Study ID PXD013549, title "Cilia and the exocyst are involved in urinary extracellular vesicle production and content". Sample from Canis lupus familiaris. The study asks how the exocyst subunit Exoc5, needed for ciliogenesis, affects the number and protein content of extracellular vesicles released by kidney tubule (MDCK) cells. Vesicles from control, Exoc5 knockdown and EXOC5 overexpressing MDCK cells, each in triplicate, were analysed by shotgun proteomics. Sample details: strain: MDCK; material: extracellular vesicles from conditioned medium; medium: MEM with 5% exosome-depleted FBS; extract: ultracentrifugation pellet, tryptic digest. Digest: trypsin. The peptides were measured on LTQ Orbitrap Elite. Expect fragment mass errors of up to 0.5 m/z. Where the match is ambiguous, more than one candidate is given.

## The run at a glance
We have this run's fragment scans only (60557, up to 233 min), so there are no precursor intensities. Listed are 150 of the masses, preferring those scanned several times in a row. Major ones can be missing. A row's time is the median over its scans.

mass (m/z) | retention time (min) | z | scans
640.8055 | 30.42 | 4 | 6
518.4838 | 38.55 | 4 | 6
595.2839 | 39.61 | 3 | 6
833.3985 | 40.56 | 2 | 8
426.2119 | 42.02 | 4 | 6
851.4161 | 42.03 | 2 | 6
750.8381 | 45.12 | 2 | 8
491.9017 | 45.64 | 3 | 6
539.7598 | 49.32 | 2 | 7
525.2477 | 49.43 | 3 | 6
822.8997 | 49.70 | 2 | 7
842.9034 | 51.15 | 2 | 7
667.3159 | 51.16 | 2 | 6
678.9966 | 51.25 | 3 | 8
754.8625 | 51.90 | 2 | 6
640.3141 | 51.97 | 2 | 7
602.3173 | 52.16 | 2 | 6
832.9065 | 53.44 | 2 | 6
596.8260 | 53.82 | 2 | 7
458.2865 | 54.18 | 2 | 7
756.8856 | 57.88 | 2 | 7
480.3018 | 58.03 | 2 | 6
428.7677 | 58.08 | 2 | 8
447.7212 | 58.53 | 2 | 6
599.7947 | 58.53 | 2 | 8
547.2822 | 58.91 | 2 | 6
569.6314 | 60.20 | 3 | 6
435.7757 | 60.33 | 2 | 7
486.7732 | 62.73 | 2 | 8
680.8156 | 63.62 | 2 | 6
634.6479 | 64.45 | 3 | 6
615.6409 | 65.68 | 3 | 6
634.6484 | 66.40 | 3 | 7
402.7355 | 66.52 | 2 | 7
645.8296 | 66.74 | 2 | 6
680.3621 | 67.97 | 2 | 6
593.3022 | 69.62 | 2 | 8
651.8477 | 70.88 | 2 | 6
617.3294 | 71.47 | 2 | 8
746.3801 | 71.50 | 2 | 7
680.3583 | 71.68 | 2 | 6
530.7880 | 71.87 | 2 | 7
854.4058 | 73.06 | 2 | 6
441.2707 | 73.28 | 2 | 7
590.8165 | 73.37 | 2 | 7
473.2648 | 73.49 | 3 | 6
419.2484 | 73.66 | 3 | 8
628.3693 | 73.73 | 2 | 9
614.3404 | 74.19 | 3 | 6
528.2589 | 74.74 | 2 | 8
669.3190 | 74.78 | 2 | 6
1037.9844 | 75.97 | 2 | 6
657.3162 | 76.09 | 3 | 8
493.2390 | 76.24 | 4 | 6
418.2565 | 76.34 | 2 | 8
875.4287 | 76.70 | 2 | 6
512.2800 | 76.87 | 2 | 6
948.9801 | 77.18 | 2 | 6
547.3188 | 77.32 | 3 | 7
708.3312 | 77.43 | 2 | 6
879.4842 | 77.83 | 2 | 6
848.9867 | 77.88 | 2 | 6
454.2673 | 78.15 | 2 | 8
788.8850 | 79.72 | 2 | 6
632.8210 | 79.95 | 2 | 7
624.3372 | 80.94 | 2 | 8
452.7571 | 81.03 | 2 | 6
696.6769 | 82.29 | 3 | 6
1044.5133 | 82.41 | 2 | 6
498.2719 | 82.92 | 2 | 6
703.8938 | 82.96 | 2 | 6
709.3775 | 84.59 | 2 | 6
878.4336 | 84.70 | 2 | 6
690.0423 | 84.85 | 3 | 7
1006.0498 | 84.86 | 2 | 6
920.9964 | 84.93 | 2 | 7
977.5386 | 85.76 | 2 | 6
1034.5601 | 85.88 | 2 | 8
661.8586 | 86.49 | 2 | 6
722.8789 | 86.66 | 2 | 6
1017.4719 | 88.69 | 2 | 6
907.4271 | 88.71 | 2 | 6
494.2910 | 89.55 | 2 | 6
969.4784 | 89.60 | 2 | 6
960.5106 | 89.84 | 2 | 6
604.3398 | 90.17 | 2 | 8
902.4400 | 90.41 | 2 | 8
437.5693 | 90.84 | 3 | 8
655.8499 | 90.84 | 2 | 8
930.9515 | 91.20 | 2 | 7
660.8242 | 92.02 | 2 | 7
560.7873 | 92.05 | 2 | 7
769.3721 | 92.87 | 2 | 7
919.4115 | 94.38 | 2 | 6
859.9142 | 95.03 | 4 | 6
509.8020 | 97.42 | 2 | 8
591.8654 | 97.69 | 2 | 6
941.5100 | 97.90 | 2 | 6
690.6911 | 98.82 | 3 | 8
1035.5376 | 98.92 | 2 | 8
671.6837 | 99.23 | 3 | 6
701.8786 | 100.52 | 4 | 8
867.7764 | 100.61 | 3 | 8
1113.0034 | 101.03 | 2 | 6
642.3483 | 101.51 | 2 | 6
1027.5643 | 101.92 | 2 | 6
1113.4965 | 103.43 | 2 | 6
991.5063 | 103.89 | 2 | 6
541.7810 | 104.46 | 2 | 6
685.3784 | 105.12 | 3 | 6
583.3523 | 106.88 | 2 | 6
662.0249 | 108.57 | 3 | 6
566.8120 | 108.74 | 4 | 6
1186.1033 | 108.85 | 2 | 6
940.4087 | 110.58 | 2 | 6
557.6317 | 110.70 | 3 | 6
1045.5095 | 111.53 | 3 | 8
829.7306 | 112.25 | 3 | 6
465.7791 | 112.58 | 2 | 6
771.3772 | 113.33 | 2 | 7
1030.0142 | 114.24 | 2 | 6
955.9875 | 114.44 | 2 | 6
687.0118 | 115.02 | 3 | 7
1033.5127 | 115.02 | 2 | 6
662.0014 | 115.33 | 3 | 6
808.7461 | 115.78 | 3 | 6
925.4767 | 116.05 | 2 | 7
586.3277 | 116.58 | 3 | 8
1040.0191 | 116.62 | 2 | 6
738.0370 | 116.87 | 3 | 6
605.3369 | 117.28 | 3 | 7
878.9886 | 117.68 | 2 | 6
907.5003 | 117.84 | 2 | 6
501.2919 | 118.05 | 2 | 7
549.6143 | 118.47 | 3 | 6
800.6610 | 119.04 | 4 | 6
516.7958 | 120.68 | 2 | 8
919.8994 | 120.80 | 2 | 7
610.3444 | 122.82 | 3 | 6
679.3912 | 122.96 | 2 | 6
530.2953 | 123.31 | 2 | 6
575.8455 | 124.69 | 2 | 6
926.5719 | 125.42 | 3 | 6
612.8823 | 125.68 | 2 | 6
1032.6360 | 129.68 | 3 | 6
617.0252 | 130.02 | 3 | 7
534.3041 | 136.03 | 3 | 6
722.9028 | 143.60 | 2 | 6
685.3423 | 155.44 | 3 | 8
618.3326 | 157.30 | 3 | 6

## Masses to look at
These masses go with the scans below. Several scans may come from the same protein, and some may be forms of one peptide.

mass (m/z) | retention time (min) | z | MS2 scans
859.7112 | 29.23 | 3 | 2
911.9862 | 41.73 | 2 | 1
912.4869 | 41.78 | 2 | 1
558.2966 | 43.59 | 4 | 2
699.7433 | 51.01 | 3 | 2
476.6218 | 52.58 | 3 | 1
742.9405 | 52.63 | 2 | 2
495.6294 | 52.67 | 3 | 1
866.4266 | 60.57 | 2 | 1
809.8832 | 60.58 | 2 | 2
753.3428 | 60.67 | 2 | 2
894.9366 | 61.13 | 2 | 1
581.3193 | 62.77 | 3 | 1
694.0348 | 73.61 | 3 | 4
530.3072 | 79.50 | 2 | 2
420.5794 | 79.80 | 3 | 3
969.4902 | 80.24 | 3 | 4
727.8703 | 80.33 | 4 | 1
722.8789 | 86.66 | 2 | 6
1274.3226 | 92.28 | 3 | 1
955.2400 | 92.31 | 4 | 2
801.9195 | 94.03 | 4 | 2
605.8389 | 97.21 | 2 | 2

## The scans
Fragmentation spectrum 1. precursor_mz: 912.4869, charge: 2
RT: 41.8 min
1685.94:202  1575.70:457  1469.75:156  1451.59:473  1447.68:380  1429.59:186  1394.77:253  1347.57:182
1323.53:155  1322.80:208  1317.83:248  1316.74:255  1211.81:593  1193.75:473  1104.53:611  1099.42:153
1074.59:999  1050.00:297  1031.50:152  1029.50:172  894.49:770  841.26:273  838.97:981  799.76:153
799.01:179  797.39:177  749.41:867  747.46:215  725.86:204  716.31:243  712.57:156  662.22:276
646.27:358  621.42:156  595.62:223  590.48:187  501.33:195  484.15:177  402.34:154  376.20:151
Candidate: LIQEQHPEEETIKTK at M+1 (0.99)
From: Spectrin alpha chain, non-erythrocytic 1 (A0A8C0MEX7)
Assigned peaks: y3 = 376.20, b4 = 484.15, y5 = 590.48, y12-H2O^2 = 725.86, b6 = 749.41, y13^2 = 799.01, b14^2 = 838.97, y9 = 1074.59, b9 = 1104.53, y10 = 1211.81, b11-H2O = 1316.74, b11-H2O M+1 = 1317.83, b12 = 1447.68, b13 = 1575.70

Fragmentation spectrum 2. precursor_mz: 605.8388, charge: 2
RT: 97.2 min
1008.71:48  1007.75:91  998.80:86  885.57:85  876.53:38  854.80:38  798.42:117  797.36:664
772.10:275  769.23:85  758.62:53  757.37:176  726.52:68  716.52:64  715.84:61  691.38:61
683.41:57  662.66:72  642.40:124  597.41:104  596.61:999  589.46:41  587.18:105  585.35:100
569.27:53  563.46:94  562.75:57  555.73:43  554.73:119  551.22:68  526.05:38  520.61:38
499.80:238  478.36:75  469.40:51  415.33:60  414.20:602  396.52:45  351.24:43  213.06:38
Candidate: PDLKDLDPIGK (0.99)
From: Programmed cell death 6-interacting protein (PDCD6IP, A0A8C0PIN7)
Assigned peaks: b2 = 213.06, y4 = 414.20, y4 M+1 = 415.33, y9^2 = 499.80, b5-H2O = 551.22, b5 = 569.27, precursor-H2O^2 = 596.61, y6 = 642.40, y7 = 757.37, b7 = 797.36, b7 M+1 = 798.42, b8-H2O = 876.53, y8 = 885.57, y9 = 998.80, b9 = 1007.75, b9 M+1 = 1008.71

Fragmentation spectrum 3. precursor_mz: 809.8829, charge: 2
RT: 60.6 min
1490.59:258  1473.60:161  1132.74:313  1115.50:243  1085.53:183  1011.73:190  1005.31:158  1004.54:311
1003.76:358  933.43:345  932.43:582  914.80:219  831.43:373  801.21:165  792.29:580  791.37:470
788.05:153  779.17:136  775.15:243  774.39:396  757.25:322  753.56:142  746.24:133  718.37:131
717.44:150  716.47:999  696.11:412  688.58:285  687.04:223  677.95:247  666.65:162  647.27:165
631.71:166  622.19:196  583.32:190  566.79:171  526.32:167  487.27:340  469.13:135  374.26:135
Candidate: LDEEEATDNDLRAK (0.99)
From: Programmed cell death 6-interacting protein (PDCD6IP, A0A8C0PIN7)
Assigned peaks: y3 = 374.26, b4-H2O = 469.13, b4 or y4 = 487.27, y10^2 = 566.79, y11^2 = 631.71, y12-H2O^2 or b6 = 687.04, y12^2 = 696.11, y6 = 716.47, y6 M+1 = 717.44, y13^2 = 753.56, precursor-H2O^2 = 801.21, y7 = 831.43, y8 = 932.43, y8 M+1 = 933.43, y9 = 1003.76, b10-NH3 or y10-NH3 = 1115.50, y10 = 1132.74

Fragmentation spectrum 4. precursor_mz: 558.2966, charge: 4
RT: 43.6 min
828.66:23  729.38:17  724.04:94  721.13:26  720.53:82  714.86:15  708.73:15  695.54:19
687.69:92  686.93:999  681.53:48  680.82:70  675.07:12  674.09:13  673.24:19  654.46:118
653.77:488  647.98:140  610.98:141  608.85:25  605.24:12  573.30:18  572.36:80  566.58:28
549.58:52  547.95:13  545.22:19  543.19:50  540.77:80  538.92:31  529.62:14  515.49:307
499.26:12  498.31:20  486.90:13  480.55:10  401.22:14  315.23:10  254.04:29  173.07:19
Candidate: unidentified

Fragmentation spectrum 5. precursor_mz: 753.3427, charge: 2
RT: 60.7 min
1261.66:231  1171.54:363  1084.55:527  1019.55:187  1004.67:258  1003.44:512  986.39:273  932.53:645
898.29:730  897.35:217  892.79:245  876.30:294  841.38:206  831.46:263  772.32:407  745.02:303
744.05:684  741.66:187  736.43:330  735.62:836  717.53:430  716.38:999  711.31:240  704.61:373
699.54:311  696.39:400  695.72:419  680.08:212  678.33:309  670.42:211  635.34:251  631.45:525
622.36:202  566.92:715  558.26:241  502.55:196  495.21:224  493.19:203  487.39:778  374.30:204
Relative to scan 3, this peptide measures about 113.08 Da lighter. Shared peaks include scan 3's y3, y6, y7, y8, y9, y10^2, y11^2 and y12^2.
Candidate: DEEEATDNDLRAK (0.99)
From: Programmed cell death 6-interacting protein (PDCD6IP, A0A8C0PIN7)
Assigned peaks: y3 = 374.30, y4 = 487.39, y9^2 = 502.55, y10^2 = 566.92, y11-H2O^2 = 622.36, y11^2 = 631.45, y12^2 = 695.72, y6 = 716.38, y6 M+1 = 717.53, precursor-H2O^2 = 744.05, b7-H2O = 772.32, y7 = 831.46, a8 = 876.30, y8 = 932.53, y9 = 1003.44, y11 = 1261.66

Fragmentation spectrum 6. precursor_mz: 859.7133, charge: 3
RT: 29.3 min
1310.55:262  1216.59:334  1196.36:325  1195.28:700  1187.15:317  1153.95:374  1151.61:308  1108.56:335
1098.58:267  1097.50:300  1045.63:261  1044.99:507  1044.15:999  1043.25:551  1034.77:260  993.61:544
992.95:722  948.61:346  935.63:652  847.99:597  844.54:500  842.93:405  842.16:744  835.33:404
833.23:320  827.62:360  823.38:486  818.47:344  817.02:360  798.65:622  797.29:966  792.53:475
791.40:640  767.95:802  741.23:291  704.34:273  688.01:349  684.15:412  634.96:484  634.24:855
Candidate: STSSETDC(cam)NDNVPSHKNPASSQSK (0.99)
From: GRB2 associated binding protein 1 (A0A8C0QAK5)
Assigned peaks: y12^2 = 634.24, y13^2 = 684.15, y7 = 704.34, y14^2 = 741.23, y22^3 = 797.29, y15^2 = 798.65, y8 = 818.47, y17^2 = 935.63, y18^2 = 992.95, y19-H2O^2 or y19-NH3^2 = 1034.77, b10 = 1097.50, y21^2 = 1151.61, y22^2 = 1195.28, b12 = 1310.55

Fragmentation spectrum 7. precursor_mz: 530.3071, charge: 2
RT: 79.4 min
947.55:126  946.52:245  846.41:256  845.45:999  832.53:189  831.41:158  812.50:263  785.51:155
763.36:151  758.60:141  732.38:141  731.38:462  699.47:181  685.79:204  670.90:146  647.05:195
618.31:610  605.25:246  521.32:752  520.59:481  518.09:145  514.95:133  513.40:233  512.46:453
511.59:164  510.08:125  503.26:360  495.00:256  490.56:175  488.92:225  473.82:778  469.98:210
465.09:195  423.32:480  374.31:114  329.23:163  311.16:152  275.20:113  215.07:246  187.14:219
Candidate: LTNLDEVKK (0.99)
From: Programmed cell death 6-interacting protein (PDCD6IP, A0A8C0PIN7)
Assigned peaks: a2 = 187.14, b2 = 215.07, y2 = 275.20, b3-H2O = 311.16, b3 = 329.23, y3 = 374.31, y7^2 = 423.32, y8^2 = 473.82, y4 = 503.26, precursor-H2O^2 = 521.32, y5 = 618.31, y6 = 731.38, y6 M+1 = 732.38, b7 = 785.51, y7 = 845.45, y7 M+1 = 846.41, y8 = 946.52, y8 M+1 = 947.55

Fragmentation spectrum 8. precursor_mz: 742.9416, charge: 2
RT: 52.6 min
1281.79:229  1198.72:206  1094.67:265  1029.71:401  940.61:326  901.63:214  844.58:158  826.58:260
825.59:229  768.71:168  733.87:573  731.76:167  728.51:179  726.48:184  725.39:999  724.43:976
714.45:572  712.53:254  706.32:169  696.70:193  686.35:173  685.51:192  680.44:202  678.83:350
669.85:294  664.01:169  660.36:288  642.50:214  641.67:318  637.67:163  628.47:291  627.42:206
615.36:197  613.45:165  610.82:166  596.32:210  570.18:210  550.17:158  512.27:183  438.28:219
Candidate: KTSEVDLAK(cam)PLVK (0.75) / something else (0.25)
From: Programmed cell death 6-interacting protein (PDCD6IP, A0A8C0PIN7), if the peptide is right
Assigned peaks: y4-H2O = 438.28, y11^2 = 628.47, y5 = 641.67, b6 = 660.36, y12^2 = 678.83, y6 = 712.53, precursor-H2O^2 = 733.87, y7 = 825.59, b8 = 844.58, y8 = 940.61, b9 = 1029.71

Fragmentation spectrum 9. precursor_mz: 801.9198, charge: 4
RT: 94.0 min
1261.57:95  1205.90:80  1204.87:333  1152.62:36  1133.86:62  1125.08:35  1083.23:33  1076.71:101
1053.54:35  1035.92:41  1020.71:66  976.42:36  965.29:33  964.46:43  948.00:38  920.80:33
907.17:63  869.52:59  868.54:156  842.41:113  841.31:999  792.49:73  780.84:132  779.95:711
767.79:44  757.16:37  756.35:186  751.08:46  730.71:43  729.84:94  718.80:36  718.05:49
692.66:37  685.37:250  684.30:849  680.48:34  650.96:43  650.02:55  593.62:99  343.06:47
Candidate: YQSHRDTIALLC(cam)KPEPELNAAIPSANPAK (0.90)
From: Programmed cell death 6-interacting protein (PDCD6IP, A0A8C0PIN7)
Assigned peaks: b10^2 = 593.62, b11^2 = 650.02, y7 = 684.30, y7 M+1 = 685.37, b12^2 = 729.84, b19^3 = 756.35, b20^3 = 779.95, b22^3 = 841.31, y9 = 868.54, y9 M+1 = 869.52, b15^2 = 907.17, y11 = 1053.54, b18^2 = 1076.71, b19^2 = 1133.86, b21^2 = 1204.87, b22^2 = 1261.57

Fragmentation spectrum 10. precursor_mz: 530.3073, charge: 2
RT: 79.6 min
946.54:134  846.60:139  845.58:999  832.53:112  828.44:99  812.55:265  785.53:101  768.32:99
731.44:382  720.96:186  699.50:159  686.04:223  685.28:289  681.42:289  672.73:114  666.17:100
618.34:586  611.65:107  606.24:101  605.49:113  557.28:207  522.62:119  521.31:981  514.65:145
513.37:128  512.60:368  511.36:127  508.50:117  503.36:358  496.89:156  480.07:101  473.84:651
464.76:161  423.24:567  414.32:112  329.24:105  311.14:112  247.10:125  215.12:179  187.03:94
The same precursor as scan 7 and at about the same time. The peaks in common include scan 7's b7, y4, y5, y6, y7, y7^2, y8 and y8^2.
Candidate: LTNLDEVKK (0.99)
From: Programmed cell death 6-interacting protein (PDCD6IP, A0A8C0PIN7)
Assigned peaks: b2 = 215.12, b3-H2O = 311.14, b3 = 329.24, a4 or y7-H2O^2 = 414.32, y7^2 = 423.24, y8^2 = 473.84, y4 = 503.36, precursor-H2O^2 = 521.31, b5 = 557.28, y5 = 618.34, y6 = 731.44, b7-NH3 = 768.32, b7 = 785.53, y7-NH3 = 828.44, y7 = 845.58, y7 M+1 = 846.60, y8 = 946.54

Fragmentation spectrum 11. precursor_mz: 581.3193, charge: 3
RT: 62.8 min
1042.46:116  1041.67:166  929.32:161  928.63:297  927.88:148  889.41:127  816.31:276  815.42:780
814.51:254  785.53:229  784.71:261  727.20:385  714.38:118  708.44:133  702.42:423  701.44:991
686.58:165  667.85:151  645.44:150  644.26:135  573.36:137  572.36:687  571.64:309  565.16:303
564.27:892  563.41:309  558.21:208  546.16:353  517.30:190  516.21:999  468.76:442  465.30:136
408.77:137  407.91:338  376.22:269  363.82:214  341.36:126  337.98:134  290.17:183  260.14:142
Candidate: RLC(cam)AATAAILGKPEDR (0.99)
From: D-dopachrome decarboxylase (DDT, A0A8C0PCE8)
Assigned peaks: y2 = 290.17, y7^2 = 407.91, y4 = 516.21, y4 M+1 = 517.30, b5 = 572.36, b5 M+1 = 573.36, y5 = 644.26, a6 = 645.44, y6 = 701.44, y6 M+1 = 702.42, b14^2 = 727.20, b15^2 or y15-H2O^2 = 784.71, y7 = 814.51, b8 = 815.42, b8 M+1 = 816.31, b9 = 928.63, b10 = 1041.67

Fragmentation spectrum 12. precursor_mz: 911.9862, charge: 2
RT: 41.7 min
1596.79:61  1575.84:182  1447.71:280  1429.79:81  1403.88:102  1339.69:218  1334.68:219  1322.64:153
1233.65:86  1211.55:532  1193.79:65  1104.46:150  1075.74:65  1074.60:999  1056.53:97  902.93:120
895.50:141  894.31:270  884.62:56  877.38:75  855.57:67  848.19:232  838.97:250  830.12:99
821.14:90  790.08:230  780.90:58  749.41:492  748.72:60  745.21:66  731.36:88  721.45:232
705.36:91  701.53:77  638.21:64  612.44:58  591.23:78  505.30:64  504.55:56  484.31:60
Candidate: LIQEQHPEEETIKTK (0.99)
From: Spectrin alpha chain, non-erythrocytic 1 (A0A8C0MEX7)
Assigned peaks: b4 = 484.31, b5 = 612.44, y6-H2O = 701.53, a6 = 721.45, b6-H2O = 731.36, b6 = 749.41, y13-H2O^2 = 790.08, b14-H2O^2 = 830.12, b14^2 = 838.97, y14^2 = 855.57, precursor-H2O^2 = 902.93, y9-H2O = 1056.53, y9 = 1074.60, y9 M+1 = 1075.74, b9 = 1104.46, y10 = 1211.55, b10 = 1233.65, y11-NH3 = 1322.64, b11 = 1334.68, y11 = 1339.69, b12-H2O = 1429.79, b12 = 1447.71, b13 = 1575.84, y13 = 1596.79

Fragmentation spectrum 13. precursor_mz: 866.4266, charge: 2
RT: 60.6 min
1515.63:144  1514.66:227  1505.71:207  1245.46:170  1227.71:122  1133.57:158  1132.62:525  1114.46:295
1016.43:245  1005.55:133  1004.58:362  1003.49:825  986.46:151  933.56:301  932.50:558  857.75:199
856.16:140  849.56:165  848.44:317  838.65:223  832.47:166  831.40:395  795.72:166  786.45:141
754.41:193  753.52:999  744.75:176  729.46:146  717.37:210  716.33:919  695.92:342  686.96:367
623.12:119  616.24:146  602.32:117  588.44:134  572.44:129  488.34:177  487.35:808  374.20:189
Relative to scan 3, the neutral mass is about 113.09 Da heavier. Shared peaks include scan 3's y3, y6, y7, y8, y9, y10, y12^2 and y13^2.
Candidate: LLDEEEATDNDLRAK (0.99)
From: Programmed cell death 6-interacting protein (PDCD6IP, A0A8C0PIN7)
Assigned peaks: y3 = 374.20, y4 = 487.35, y4 M+1 = 488.34, y5 = 602.32, y12-H2O^2 = 686.96, y12^2 = 695.92, y6 = 716.33, y6 M+1 = 717.37, b6 = 729.46, y13^2 = 753.52, y7 = 831.40, y7 M+1 = 832.47, y8 = 932.50, y8 M+1 = 933.56, y9-NH3 = 986.46, y9 = 1003.49, y9 M+1 = 1004.58, b9 = 1016.43, y10-H2O = 1114.46, y10 = 1132.62, y10 M+1 = 1133.57, b11 = 1245.46, y13 = 1505.71, b13 = 1514.66, b13 M+1 = 1515.63

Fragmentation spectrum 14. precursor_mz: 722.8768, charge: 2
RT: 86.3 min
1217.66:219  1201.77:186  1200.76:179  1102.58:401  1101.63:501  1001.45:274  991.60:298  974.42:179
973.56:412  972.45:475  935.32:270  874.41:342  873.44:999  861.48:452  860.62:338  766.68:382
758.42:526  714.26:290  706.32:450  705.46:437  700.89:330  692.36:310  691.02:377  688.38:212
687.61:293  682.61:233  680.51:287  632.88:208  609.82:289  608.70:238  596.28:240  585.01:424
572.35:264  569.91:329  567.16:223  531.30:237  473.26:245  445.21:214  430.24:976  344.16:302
Candidate: PFVEVDTNLPASR (0.99)
From: D-dopachrome decarboxylase (DDT, A0A8C0PCE8)
Assigned peaks: b3 = 344.16, y4 = 430.24, a4 = 445.21, b4 = 473.26, b5 = 572.35, y7 = 758.42, y8 = 873.44, y8 M+1 = 874.41, y9 = 972.45, y10 = 1101.63, y10 M+1 = 1102.58, y11 = 1200.76

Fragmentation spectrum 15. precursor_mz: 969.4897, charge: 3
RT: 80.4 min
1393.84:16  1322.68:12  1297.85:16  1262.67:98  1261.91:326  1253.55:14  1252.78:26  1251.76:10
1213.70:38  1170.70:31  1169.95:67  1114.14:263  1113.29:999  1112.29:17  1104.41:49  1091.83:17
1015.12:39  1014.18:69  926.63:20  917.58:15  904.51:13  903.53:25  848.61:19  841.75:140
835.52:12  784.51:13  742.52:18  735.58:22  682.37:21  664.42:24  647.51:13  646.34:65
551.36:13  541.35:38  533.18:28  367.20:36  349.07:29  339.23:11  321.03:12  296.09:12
Candidate: EPSAPSIPTPAYQSSPAGGHAPAPPTPAPR (0.90)
From: Programmed cell death 6-interacting protein (PDCD6IP, A0A8C0PIN7)
Assigned peaks: b4-H2O = 367.20, y5 = 541.35, b7-H2O = 664.42, b7 = 682.37, y7 = 735.58, b17^2 or y26^3 = 841.75, y9 = 903.53, y9 M+1 = 904.51, y29^3 = 926.63, y21^2 = 1014.18, y23^2 = 1113.29, y24^2 = 1169.95, y26-H2O^2 = 1252.78, y26^2 = 1261.91, y15 = 1393.84

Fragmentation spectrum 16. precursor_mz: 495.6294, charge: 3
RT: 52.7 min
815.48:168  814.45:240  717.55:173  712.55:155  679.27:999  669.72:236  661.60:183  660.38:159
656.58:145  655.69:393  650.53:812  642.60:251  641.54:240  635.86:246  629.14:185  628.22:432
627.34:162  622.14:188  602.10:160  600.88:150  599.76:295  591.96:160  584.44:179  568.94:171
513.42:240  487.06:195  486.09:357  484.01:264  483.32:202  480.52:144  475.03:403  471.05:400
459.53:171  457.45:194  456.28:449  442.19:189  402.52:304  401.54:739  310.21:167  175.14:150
Candidate: no peptide assigned

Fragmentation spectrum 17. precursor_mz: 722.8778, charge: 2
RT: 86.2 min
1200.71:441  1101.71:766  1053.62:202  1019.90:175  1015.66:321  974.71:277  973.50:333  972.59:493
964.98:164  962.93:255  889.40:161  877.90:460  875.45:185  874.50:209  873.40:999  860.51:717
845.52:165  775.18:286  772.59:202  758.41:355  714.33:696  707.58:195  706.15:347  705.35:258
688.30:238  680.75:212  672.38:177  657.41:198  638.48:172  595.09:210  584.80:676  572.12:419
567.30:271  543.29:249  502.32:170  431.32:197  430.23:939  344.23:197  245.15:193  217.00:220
Same precursor as scan 14 and at about the same time. Recurring here: scan 14's b3, b5, y4, y7, y8, y9, y10 and y11.
Candidate: PFVEVDTNLPASR (0.99)
From: D-dopachrome decarboxylase (DDT, A0A8C0PCE8)
Assigned peaks: a2 = 217.00, b2 = 245.15, b3 = 344.23, y4 = 430.23, y4 M+1 = 431.32, y5 = 543.29, b5 = 572.12, y6 = 657.41, precursor-H2O^2 = 714.33, y7 = 758.41, y8 = 873.40, y8 M+1 = 874.50, y9 = 972.59, y9 M+1 = 973.50, b9 = 1015.66, y10 = 1101.71, y11 = 1200.71

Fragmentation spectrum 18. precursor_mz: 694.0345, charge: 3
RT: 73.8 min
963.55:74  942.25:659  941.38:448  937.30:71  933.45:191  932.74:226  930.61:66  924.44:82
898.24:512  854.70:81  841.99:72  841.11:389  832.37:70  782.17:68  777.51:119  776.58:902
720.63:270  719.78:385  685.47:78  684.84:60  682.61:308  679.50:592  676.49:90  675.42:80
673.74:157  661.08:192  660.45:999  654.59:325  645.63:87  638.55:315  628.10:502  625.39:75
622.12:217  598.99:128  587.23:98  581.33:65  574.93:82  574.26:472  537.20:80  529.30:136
Candidate: TPSNELYKPLRAEGTTFR (0.99)
From: Programmed cell death 6-interacting protein (PDCD6IP, A0A8C0PIN7)
Assigned peaks: b5 = 529.30, y10^2 = 574.26, y5 = 581.33, b16^3 = 587.23, b6-NH3 = 625.39, y16^3 = 628.10, y11^2 = 638.55, y17^3 = 660.45, y12^2 = 719.78, y13^2 = 776.58, y14^2 = 841.11, y15^2 = 898.24, b8 = 933.45, y8 = 937.30, y16^2 = 941.38

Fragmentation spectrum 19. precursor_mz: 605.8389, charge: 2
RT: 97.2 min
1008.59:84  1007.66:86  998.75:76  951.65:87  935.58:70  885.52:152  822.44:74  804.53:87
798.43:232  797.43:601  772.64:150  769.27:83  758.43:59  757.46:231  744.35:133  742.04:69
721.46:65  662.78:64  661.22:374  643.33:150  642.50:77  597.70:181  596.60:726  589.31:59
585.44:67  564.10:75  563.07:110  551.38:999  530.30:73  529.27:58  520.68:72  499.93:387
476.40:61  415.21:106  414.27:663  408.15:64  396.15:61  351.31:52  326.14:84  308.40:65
The same precursor as scan 2 and at about the same time. Recurring here: scan 2's b7, b9, y4, y6, y7, y8, y9 and y9^2.
Candidate: PDLKDLDPIGK (0.99)
From: Programmed cell death 6-interacting protein (PDCD6IP, A0A8C0PIN7)
Assigned peaks: b3 = 326.14, y4 = 414.27, y4 M+1 = 415.21, y9^2 = 499.93, y5 = 529.27, b5-H2O = 551.38, precursor-H2O^2 = 596.60, y6 = 642.50, y7 = 757.46, y7 M+1 = 758.43, b7 = 797.43, b7 M+1 = 798.43, y8 = 885.52, y9 = 998.75, b9 = 1007.66

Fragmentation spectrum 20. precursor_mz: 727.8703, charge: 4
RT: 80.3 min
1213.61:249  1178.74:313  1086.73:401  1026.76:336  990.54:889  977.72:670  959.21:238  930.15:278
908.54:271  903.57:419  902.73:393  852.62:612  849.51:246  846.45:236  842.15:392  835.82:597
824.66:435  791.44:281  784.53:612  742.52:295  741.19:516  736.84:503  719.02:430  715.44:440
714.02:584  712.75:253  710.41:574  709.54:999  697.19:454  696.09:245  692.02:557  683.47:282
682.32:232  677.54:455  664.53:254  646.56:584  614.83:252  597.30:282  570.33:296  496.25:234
Candidate: EPSAPSIPTPAYQSSPAGGHAPAPPTPAPR at M+2 (0.90)
From: Programmed cell death 6-interacting protein (PDCD6IP, A0A8C0PIN7)
Assigned peaks: b7 = 682.32, y15^2 = 697.19, y16^2 = 741.19, y23^3 = 742.52, y17^2 = 784.53, y9 = 903.57, y19^2 = 930.15, b23^2 = 1086.73, y25^2 = 1213.61

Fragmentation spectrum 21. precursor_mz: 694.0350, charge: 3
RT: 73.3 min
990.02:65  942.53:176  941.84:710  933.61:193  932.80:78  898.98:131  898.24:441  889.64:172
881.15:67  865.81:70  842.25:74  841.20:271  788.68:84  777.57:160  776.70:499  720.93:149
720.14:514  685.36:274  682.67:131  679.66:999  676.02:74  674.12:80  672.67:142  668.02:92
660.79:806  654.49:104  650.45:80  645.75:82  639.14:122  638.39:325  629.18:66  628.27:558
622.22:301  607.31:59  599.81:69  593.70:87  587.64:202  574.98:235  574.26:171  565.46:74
Same precursor as scan 18 and at about the same time. Shared peaks include that scan's y11^2, y12^2, y13^2, y14^2, y15^2, y16^2, y16^3 and y17^3.
Candidate: TPSNELYKPLRAEGTTFR (0.99)
From: Programmed cell death 6-interacting protein (PDCD6IP, A0A8C0PIN7)
Assigned peaks: y10-H2O^2 = 565.46, y10^2 = 574.26, y16^3 = 628.27, y11^2 = 638.39, b11^2 = 650.45, y17^3 = 660.79, y12^2 = 720.14, y13^2 = 776.70, y14^2 = 841.20, y15^2 = 898.24, b8 = 933.61, y16^2 = 941.84, y17^2 = 990.02

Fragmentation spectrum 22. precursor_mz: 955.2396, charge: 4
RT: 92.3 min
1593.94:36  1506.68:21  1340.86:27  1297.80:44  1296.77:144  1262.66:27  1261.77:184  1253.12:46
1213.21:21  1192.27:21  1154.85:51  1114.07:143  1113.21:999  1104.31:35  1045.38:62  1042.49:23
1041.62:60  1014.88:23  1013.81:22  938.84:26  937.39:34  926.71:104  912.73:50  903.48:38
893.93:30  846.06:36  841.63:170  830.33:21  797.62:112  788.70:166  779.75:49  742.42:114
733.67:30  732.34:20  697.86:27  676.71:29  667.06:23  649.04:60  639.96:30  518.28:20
Against scan 15, this peptide measures about 911.48 Da heavier. Shared peaks include scan 15's y9, y23^2 and y29^3. Moved by the same mass: that scan's b7 to 1593.94 (b15 here).
Candidate: DLQQSIAREPSAPSIPTPAYQSSPAGGHAPAPPTPAPR (0.90)
From: Programmed cell death 6-interacting protein (PDCD6IP, A0A8C0PIN7)
Assigned peaks: y23^3 = 742.42, b15-H2O^2 = 788.70, b15^2 = 797.62, y26^3 = 841.63, b16^2 = 846.06, y9 = 903.48, y29^3 = 926.71, b9 = 1041.62, b9 M+1 = 1042.49, y23-H2O^2 = 1104.31, y23^2 = 1113.21, y26^2 or b24^2 = 1261.77, y14 or b12 = 1296.77, y28^2 = 1340.86, b15 = 1593.94

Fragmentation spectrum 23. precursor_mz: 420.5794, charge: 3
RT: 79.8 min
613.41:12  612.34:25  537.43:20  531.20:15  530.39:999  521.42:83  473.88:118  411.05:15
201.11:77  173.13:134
Candidate: SLLTNLDEVKK (0.60) / something else (0.40)
From: Programmed cell death 6-interacting protein (PDCD6IP, A0A8C0PIN7), if the peptide is right
Assigned peaks: a2 = 173.13, b2 = 201.11, y8^2 = 473.88, y9-H2O^2 = 521.42, y9^2 = 530.39

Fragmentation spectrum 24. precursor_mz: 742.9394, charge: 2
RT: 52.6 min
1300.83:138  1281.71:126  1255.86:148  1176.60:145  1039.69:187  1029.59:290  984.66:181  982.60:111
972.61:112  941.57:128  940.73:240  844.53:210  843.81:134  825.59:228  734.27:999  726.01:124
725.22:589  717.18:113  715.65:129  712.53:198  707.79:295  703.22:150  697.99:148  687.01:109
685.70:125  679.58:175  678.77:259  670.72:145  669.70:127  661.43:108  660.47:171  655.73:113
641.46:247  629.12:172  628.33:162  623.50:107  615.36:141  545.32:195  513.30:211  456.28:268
Candidate: KTSEVDLAK(cam)PLVK (0.60) / KTSEVDLAKPLVK(cam) (0.10) / something else (0.30)
Positional isomers that this scan does not fully resolve.
From: Programmed cell death 6-interacting protein (PDCD6IP, A0A8C0PIN7), if the peptide is right
Assigned peaks, taking the likeliest candidate: y4 = 456.28, b5 = 545.32, y5-H2O = 623.50, y11^2 = 628.33, y5 = 641.46, b6 = 660.47, y6 = 712.53, precursor-H2O^2 = 734.27, y7 = 825.59, b8 = 844.53, y8 = 940.73, y8 M+1 = 941.57, b9 = 1029.59, y9 = 1039.69, y11 = 1255.86

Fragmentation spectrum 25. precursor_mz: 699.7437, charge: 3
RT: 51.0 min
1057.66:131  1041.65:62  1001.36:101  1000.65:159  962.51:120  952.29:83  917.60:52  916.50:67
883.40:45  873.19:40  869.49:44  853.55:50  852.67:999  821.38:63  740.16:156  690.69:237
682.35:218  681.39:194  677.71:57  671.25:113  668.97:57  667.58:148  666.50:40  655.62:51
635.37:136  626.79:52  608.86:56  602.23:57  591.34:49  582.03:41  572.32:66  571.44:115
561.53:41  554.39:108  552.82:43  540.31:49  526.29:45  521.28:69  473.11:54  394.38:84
Candidate: PPAKPQPPARPPPPVLPANR (0.99)
From: Programmed cell death 6-interacting protein (PDCD6IP, A0A8C0PIN7)
Assigned peaks: b4 = 394.38, y18^3 = 635.37, b13^2 = 666.50, y19^3 = 667.58, y14^2 = 740.16, y16^2 = 852.67, b17^2 = 869.49, y17^2 = 916.50, y18^2 = 952.29, b19^2 = 962.51, y19^2 = 1000.65, y10 = 1057.66

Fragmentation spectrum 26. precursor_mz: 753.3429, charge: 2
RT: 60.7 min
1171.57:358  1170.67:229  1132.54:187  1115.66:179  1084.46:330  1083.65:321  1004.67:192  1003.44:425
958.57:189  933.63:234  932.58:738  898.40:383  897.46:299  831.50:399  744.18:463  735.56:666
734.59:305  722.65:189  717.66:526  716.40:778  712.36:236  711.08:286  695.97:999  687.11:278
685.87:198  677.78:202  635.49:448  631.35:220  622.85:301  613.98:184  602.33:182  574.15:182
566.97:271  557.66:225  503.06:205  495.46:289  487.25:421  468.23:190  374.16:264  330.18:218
Same precursor as scan 5 and at about the same time. Recurring here: that scan's y4, y6, y7, y8, y9, y10^2, y11^2 and y12^2.
Candidate: DEEEATDNDLRAK (0.99)
From: Programmed cell death 6-interacting protein (PDCD6IP, A0A8C0PIN7)
Assigned peaks: b3 or y3 = 374.16, y4 = 487.25, b4 = 503.06, y10^2 = 566.97, b5 = 574.15, y5 = 602.33, y11^2 = 631.35, y12^2 = 695.97, y6 = 716.40, precursor-H2O^2 = 744.18, y7 = 831.50, y8 = 932.58, y8 M+1 = 933.63, y9 = 1003.44, y10 or b10 = 1132.54

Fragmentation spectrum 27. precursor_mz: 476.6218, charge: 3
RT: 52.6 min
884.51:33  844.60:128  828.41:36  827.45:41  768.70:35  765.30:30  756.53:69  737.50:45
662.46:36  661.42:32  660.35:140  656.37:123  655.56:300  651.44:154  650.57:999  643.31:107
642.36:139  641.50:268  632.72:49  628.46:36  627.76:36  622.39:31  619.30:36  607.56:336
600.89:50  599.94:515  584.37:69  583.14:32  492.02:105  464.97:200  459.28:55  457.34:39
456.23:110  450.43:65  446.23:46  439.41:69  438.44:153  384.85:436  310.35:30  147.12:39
Candidate: KTSEVDLAKPLVK (0.99)
From: Programmed cell death 6-interacting protein (PDCD6IP, A0A8C0PIN7)
Assigned peaks: y1 = 147.12, y7^2 = 384.85, y4-H2O = 438.44, b4 = 446.23, y4 = 456.23, y4 M+1 = 457.34, y9^2 = 492.02, y5 = 584.37, y11^2 = 599.94, b12^2 or y12-H2O^2 = 641.50, y12^2 = 650.57, y6 = 655.56, y6 M+1 = 656.37, b6 = 660.35, b6 M+1 = 661.42, y7 = 768.70, b8-NH3 = 827.45, b8 = 844.60

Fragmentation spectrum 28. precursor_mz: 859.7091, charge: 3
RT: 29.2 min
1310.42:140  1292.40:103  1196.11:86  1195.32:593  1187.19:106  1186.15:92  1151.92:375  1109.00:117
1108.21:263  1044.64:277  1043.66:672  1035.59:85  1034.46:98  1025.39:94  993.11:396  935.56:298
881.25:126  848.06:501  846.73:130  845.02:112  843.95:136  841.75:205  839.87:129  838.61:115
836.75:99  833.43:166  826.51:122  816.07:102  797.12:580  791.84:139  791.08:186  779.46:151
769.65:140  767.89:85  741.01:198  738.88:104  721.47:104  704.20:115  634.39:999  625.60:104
The same precursor as scan 6 and at about the same time. The peaks in common include scan 6's b12, y12^2, y14^2, y17^2, y18^2, y21^2, y22^2 and y22^3.
Candidate: STSSETDC(cam)NDNVPSHKNPASSQSK (0.90)
From: GRB2 associated binding protein 1 (A0A8C0QAK5)
Assigned peaks: b17^3 or y12-H2O^2 = 625.60, y12^2 = 634.39, y7 or b13^2 = 704.20, y14^2 = 741.01, y22^3 = 797.12, y17^2 = 935.56, y18^2 = 993.11, y19^2 = 1043.66, y20^2 = 1108.21, y21^2 = 1151.92, y22^2 = 1195.32, b12 = 1310.42

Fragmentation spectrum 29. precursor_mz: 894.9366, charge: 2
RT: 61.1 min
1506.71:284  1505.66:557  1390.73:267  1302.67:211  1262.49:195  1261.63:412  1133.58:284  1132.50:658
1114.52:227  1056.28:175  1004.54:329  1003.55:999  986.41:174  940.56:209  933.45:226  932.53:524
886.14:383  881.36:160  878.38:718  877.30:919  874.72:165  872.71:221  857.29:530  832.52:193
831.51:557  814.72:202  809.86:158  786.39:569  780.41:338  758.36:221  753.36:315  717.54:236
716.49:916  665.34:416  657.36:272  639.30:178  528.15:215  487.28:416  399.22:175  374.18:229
Relative to scan 13, this peptide measures about 57.02 Da heavier. The peaks in common include scan 13's y4, y6, y7, y8, y9, y10, y13 and y13^2. Moved by the same mass: scan 13's b6 to 786.39, b11 to 1302.67.
Candidate: (cam)-LLDEEEATDNDLRAK (0.85) / something else (0.15)
From: Programmed cell death 6-interacting protein (PDCD6IP, A0A8C0PIN7)
Assigned peaks: y3 = 374.18, b3 = 399.22, y4 = 487.28, b4 = 528.15, b5-H2O = 639.30, b5 = 657.36, y6 = 716.49, y6 M+1 = 717.54, y13^2 = 753.36, a6 = 758.36, b6 = 786.39, y14^2 = 809.86, y7 = 831.51, y7 M+1 = 832.52, b7 = 857.29, precursor-H2O^2 = 886.14, y8 = 932.53, y8 M+1 = 933.45, b8-H2O = 940.56, y9 = 1003.55, y9 M+1 = 1004.54, y10-H2O = 1114.52, y10 = 1132.50, y10 M+1 = 1133.58, y11 = 1261.63, y11 M+1 = 1262.49, b11 = 1302.67, y12 = 1390.73, y13 = 1505.66, y13 M+1 = 1506.71

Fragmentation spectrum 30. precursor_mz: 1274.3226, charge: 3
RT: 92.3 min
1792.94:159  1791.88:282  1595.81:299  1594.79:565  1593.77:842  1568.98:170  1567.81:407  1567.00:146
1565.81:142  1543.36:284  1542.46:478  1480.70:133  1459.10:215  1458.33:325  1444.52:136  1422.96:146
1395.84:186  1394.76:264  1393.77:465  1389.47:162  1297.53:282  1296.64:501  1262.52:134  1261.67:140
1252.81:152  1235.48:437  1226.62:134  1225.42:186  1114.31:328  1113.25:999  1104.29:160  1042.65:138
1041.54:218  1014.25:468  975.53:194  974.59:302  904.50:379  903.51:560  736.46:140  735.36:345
Candidate: DLQQSIAREPSAPSIPTPAYQSSPAGGHAPAPPTPAPR at M+3 (0.90)
From: Programmed cell death 6-interacting protein (PDCD6IP, A0A8C0PIN7)
Assigned peaks: y7 = 735.36, y7 M+1 = 736.46, y9 = 903.51, y9 M+1 = 904.50, y10 = 974.59, y10 M+1 = 975.53, y21^2 = 1014.25, b9 = 1041.54, b9 M+1 = 1042.65, y23^2 = 1113.25, b24-H2O^2 or y26-H2O^2 = 1252.81, y26^2 or b24^2 = 1261.67, y14 or b12 = 1296.64, y29^2 = 1389.47, y15 or b13 = 1393.77, b28^2 = 1422.96, b29^2 = 1458.33, y16 or b14 = 1480.70, b31^2 = 1542.46, a15 = 1565.81, y17 = 1567.81, y17 M+1 = 1568.98, b15 = 1593.77, b15 M+1 = 1594.79, b17 = 1791.88, b17 M+1 = 1792.94

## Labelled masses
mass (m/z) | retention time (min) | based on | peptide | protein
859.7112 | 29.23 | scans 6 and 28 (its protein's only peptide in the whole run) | STSSETDC(cam)NDNVPSHKNPASSQSK | GRB2 associated binding protein 1 (A0A8C0QAK5) (rests on one peptide)
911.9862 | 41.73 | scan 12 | LIQEQHPEEETIKTK | Spectrin alpha chain, non-erythrocytic 1 (A0A8C0MEX7)
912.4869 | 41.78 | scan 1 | LIQEQHPEEETIKTK at M+1 | Spectrin alpha chain, non-erythrocytic 1 (A0A8C0MEX7)
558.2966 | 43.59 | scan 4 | not assigned | -
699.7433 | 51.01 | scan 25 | PPAKPQPPARPPPPVLPANR | PDCD6IP
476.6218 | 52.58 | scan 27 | KTSEVDLAKPLVK | PDCD6IP
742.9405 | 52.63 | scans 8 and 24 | KTSEVDLAK(cam)PLVK (uncertain) | PDCD6IP, if the peptide is right
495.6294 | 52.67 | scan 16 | not assigned | -
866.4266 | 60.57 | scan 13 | LLDEEEATDNDLRAK | PDCD6IP
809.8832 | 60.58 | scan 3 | LDEEEATDNDLRAK | PDCD6IP
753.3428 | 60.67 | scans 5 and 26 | DEEEATDNDLRAK | PDCD6IP
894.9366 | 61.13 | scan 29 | (cam)-LLDEEEATDNDLRAK | PDCD6IP
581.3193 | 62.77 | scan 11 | RLC(cam)AATAAILGKPEDR | DDT
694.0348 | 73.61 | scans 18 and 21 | TPSNELYKPLRAEGTTFR | PDCD6IP
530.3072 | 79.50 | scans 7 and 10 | LTNLDEVKK | PDCD6IP
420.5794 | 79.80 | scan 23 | SLLTNLDEVKK (uncertain) | PDCD6IP, if the peptide is right
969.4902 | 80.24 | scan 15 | EPSAPSIPTPAYQSSPAGGHAPAPPTPAPR | PDCD6IP
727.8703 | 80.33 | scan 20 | EPSAPSIPTPAYQSSPAGGHAPAPPTPAPR at M+2 | PDCD6IP
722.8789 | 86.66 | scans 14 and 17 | PFVEVDTNLPASR | DDT
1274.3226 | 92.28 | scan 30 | DLQQSIAREPSAPSIPTPAYQSSPAGGHAPAPPTPAPR at M+3 | PDCD6IP
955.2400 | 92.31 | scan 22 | DLQQSIAREPSAPSIPTPAYQSSPAGGHAPAPPTPAPR | PDCD6IP
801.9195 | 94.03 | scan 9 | YQSHRDTIALLC(cam)KPEPELNAAIPSANPAK | PDCD6IP
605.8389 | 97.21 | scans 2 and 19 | PDLKDLDPIGK | PDCD6IP

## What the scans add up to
- Scans 2, 3, 5, 7, 9, 10, 13, 15, 18, 19, 20, 21, 22, 25, 26, 27, 29 and 30: 11 peptides of Programmed cell death 6-interacting protein (PDCD6IP, A0A8C0PIN7). These scans cover residues 11-23, 324-334, 457-471, 479-496, 513-541, 556-564, 708-745 and 748-767 of its 913 residues. Scans 8, 23 and 24 may belong here too.
- Scans 11, 14 and 17: 2 peptides of D-dopachrome decarboxylase (DDT, A0A8C0PCE8). These scans cover residues 2-14 and 22-37 of its 118 residues.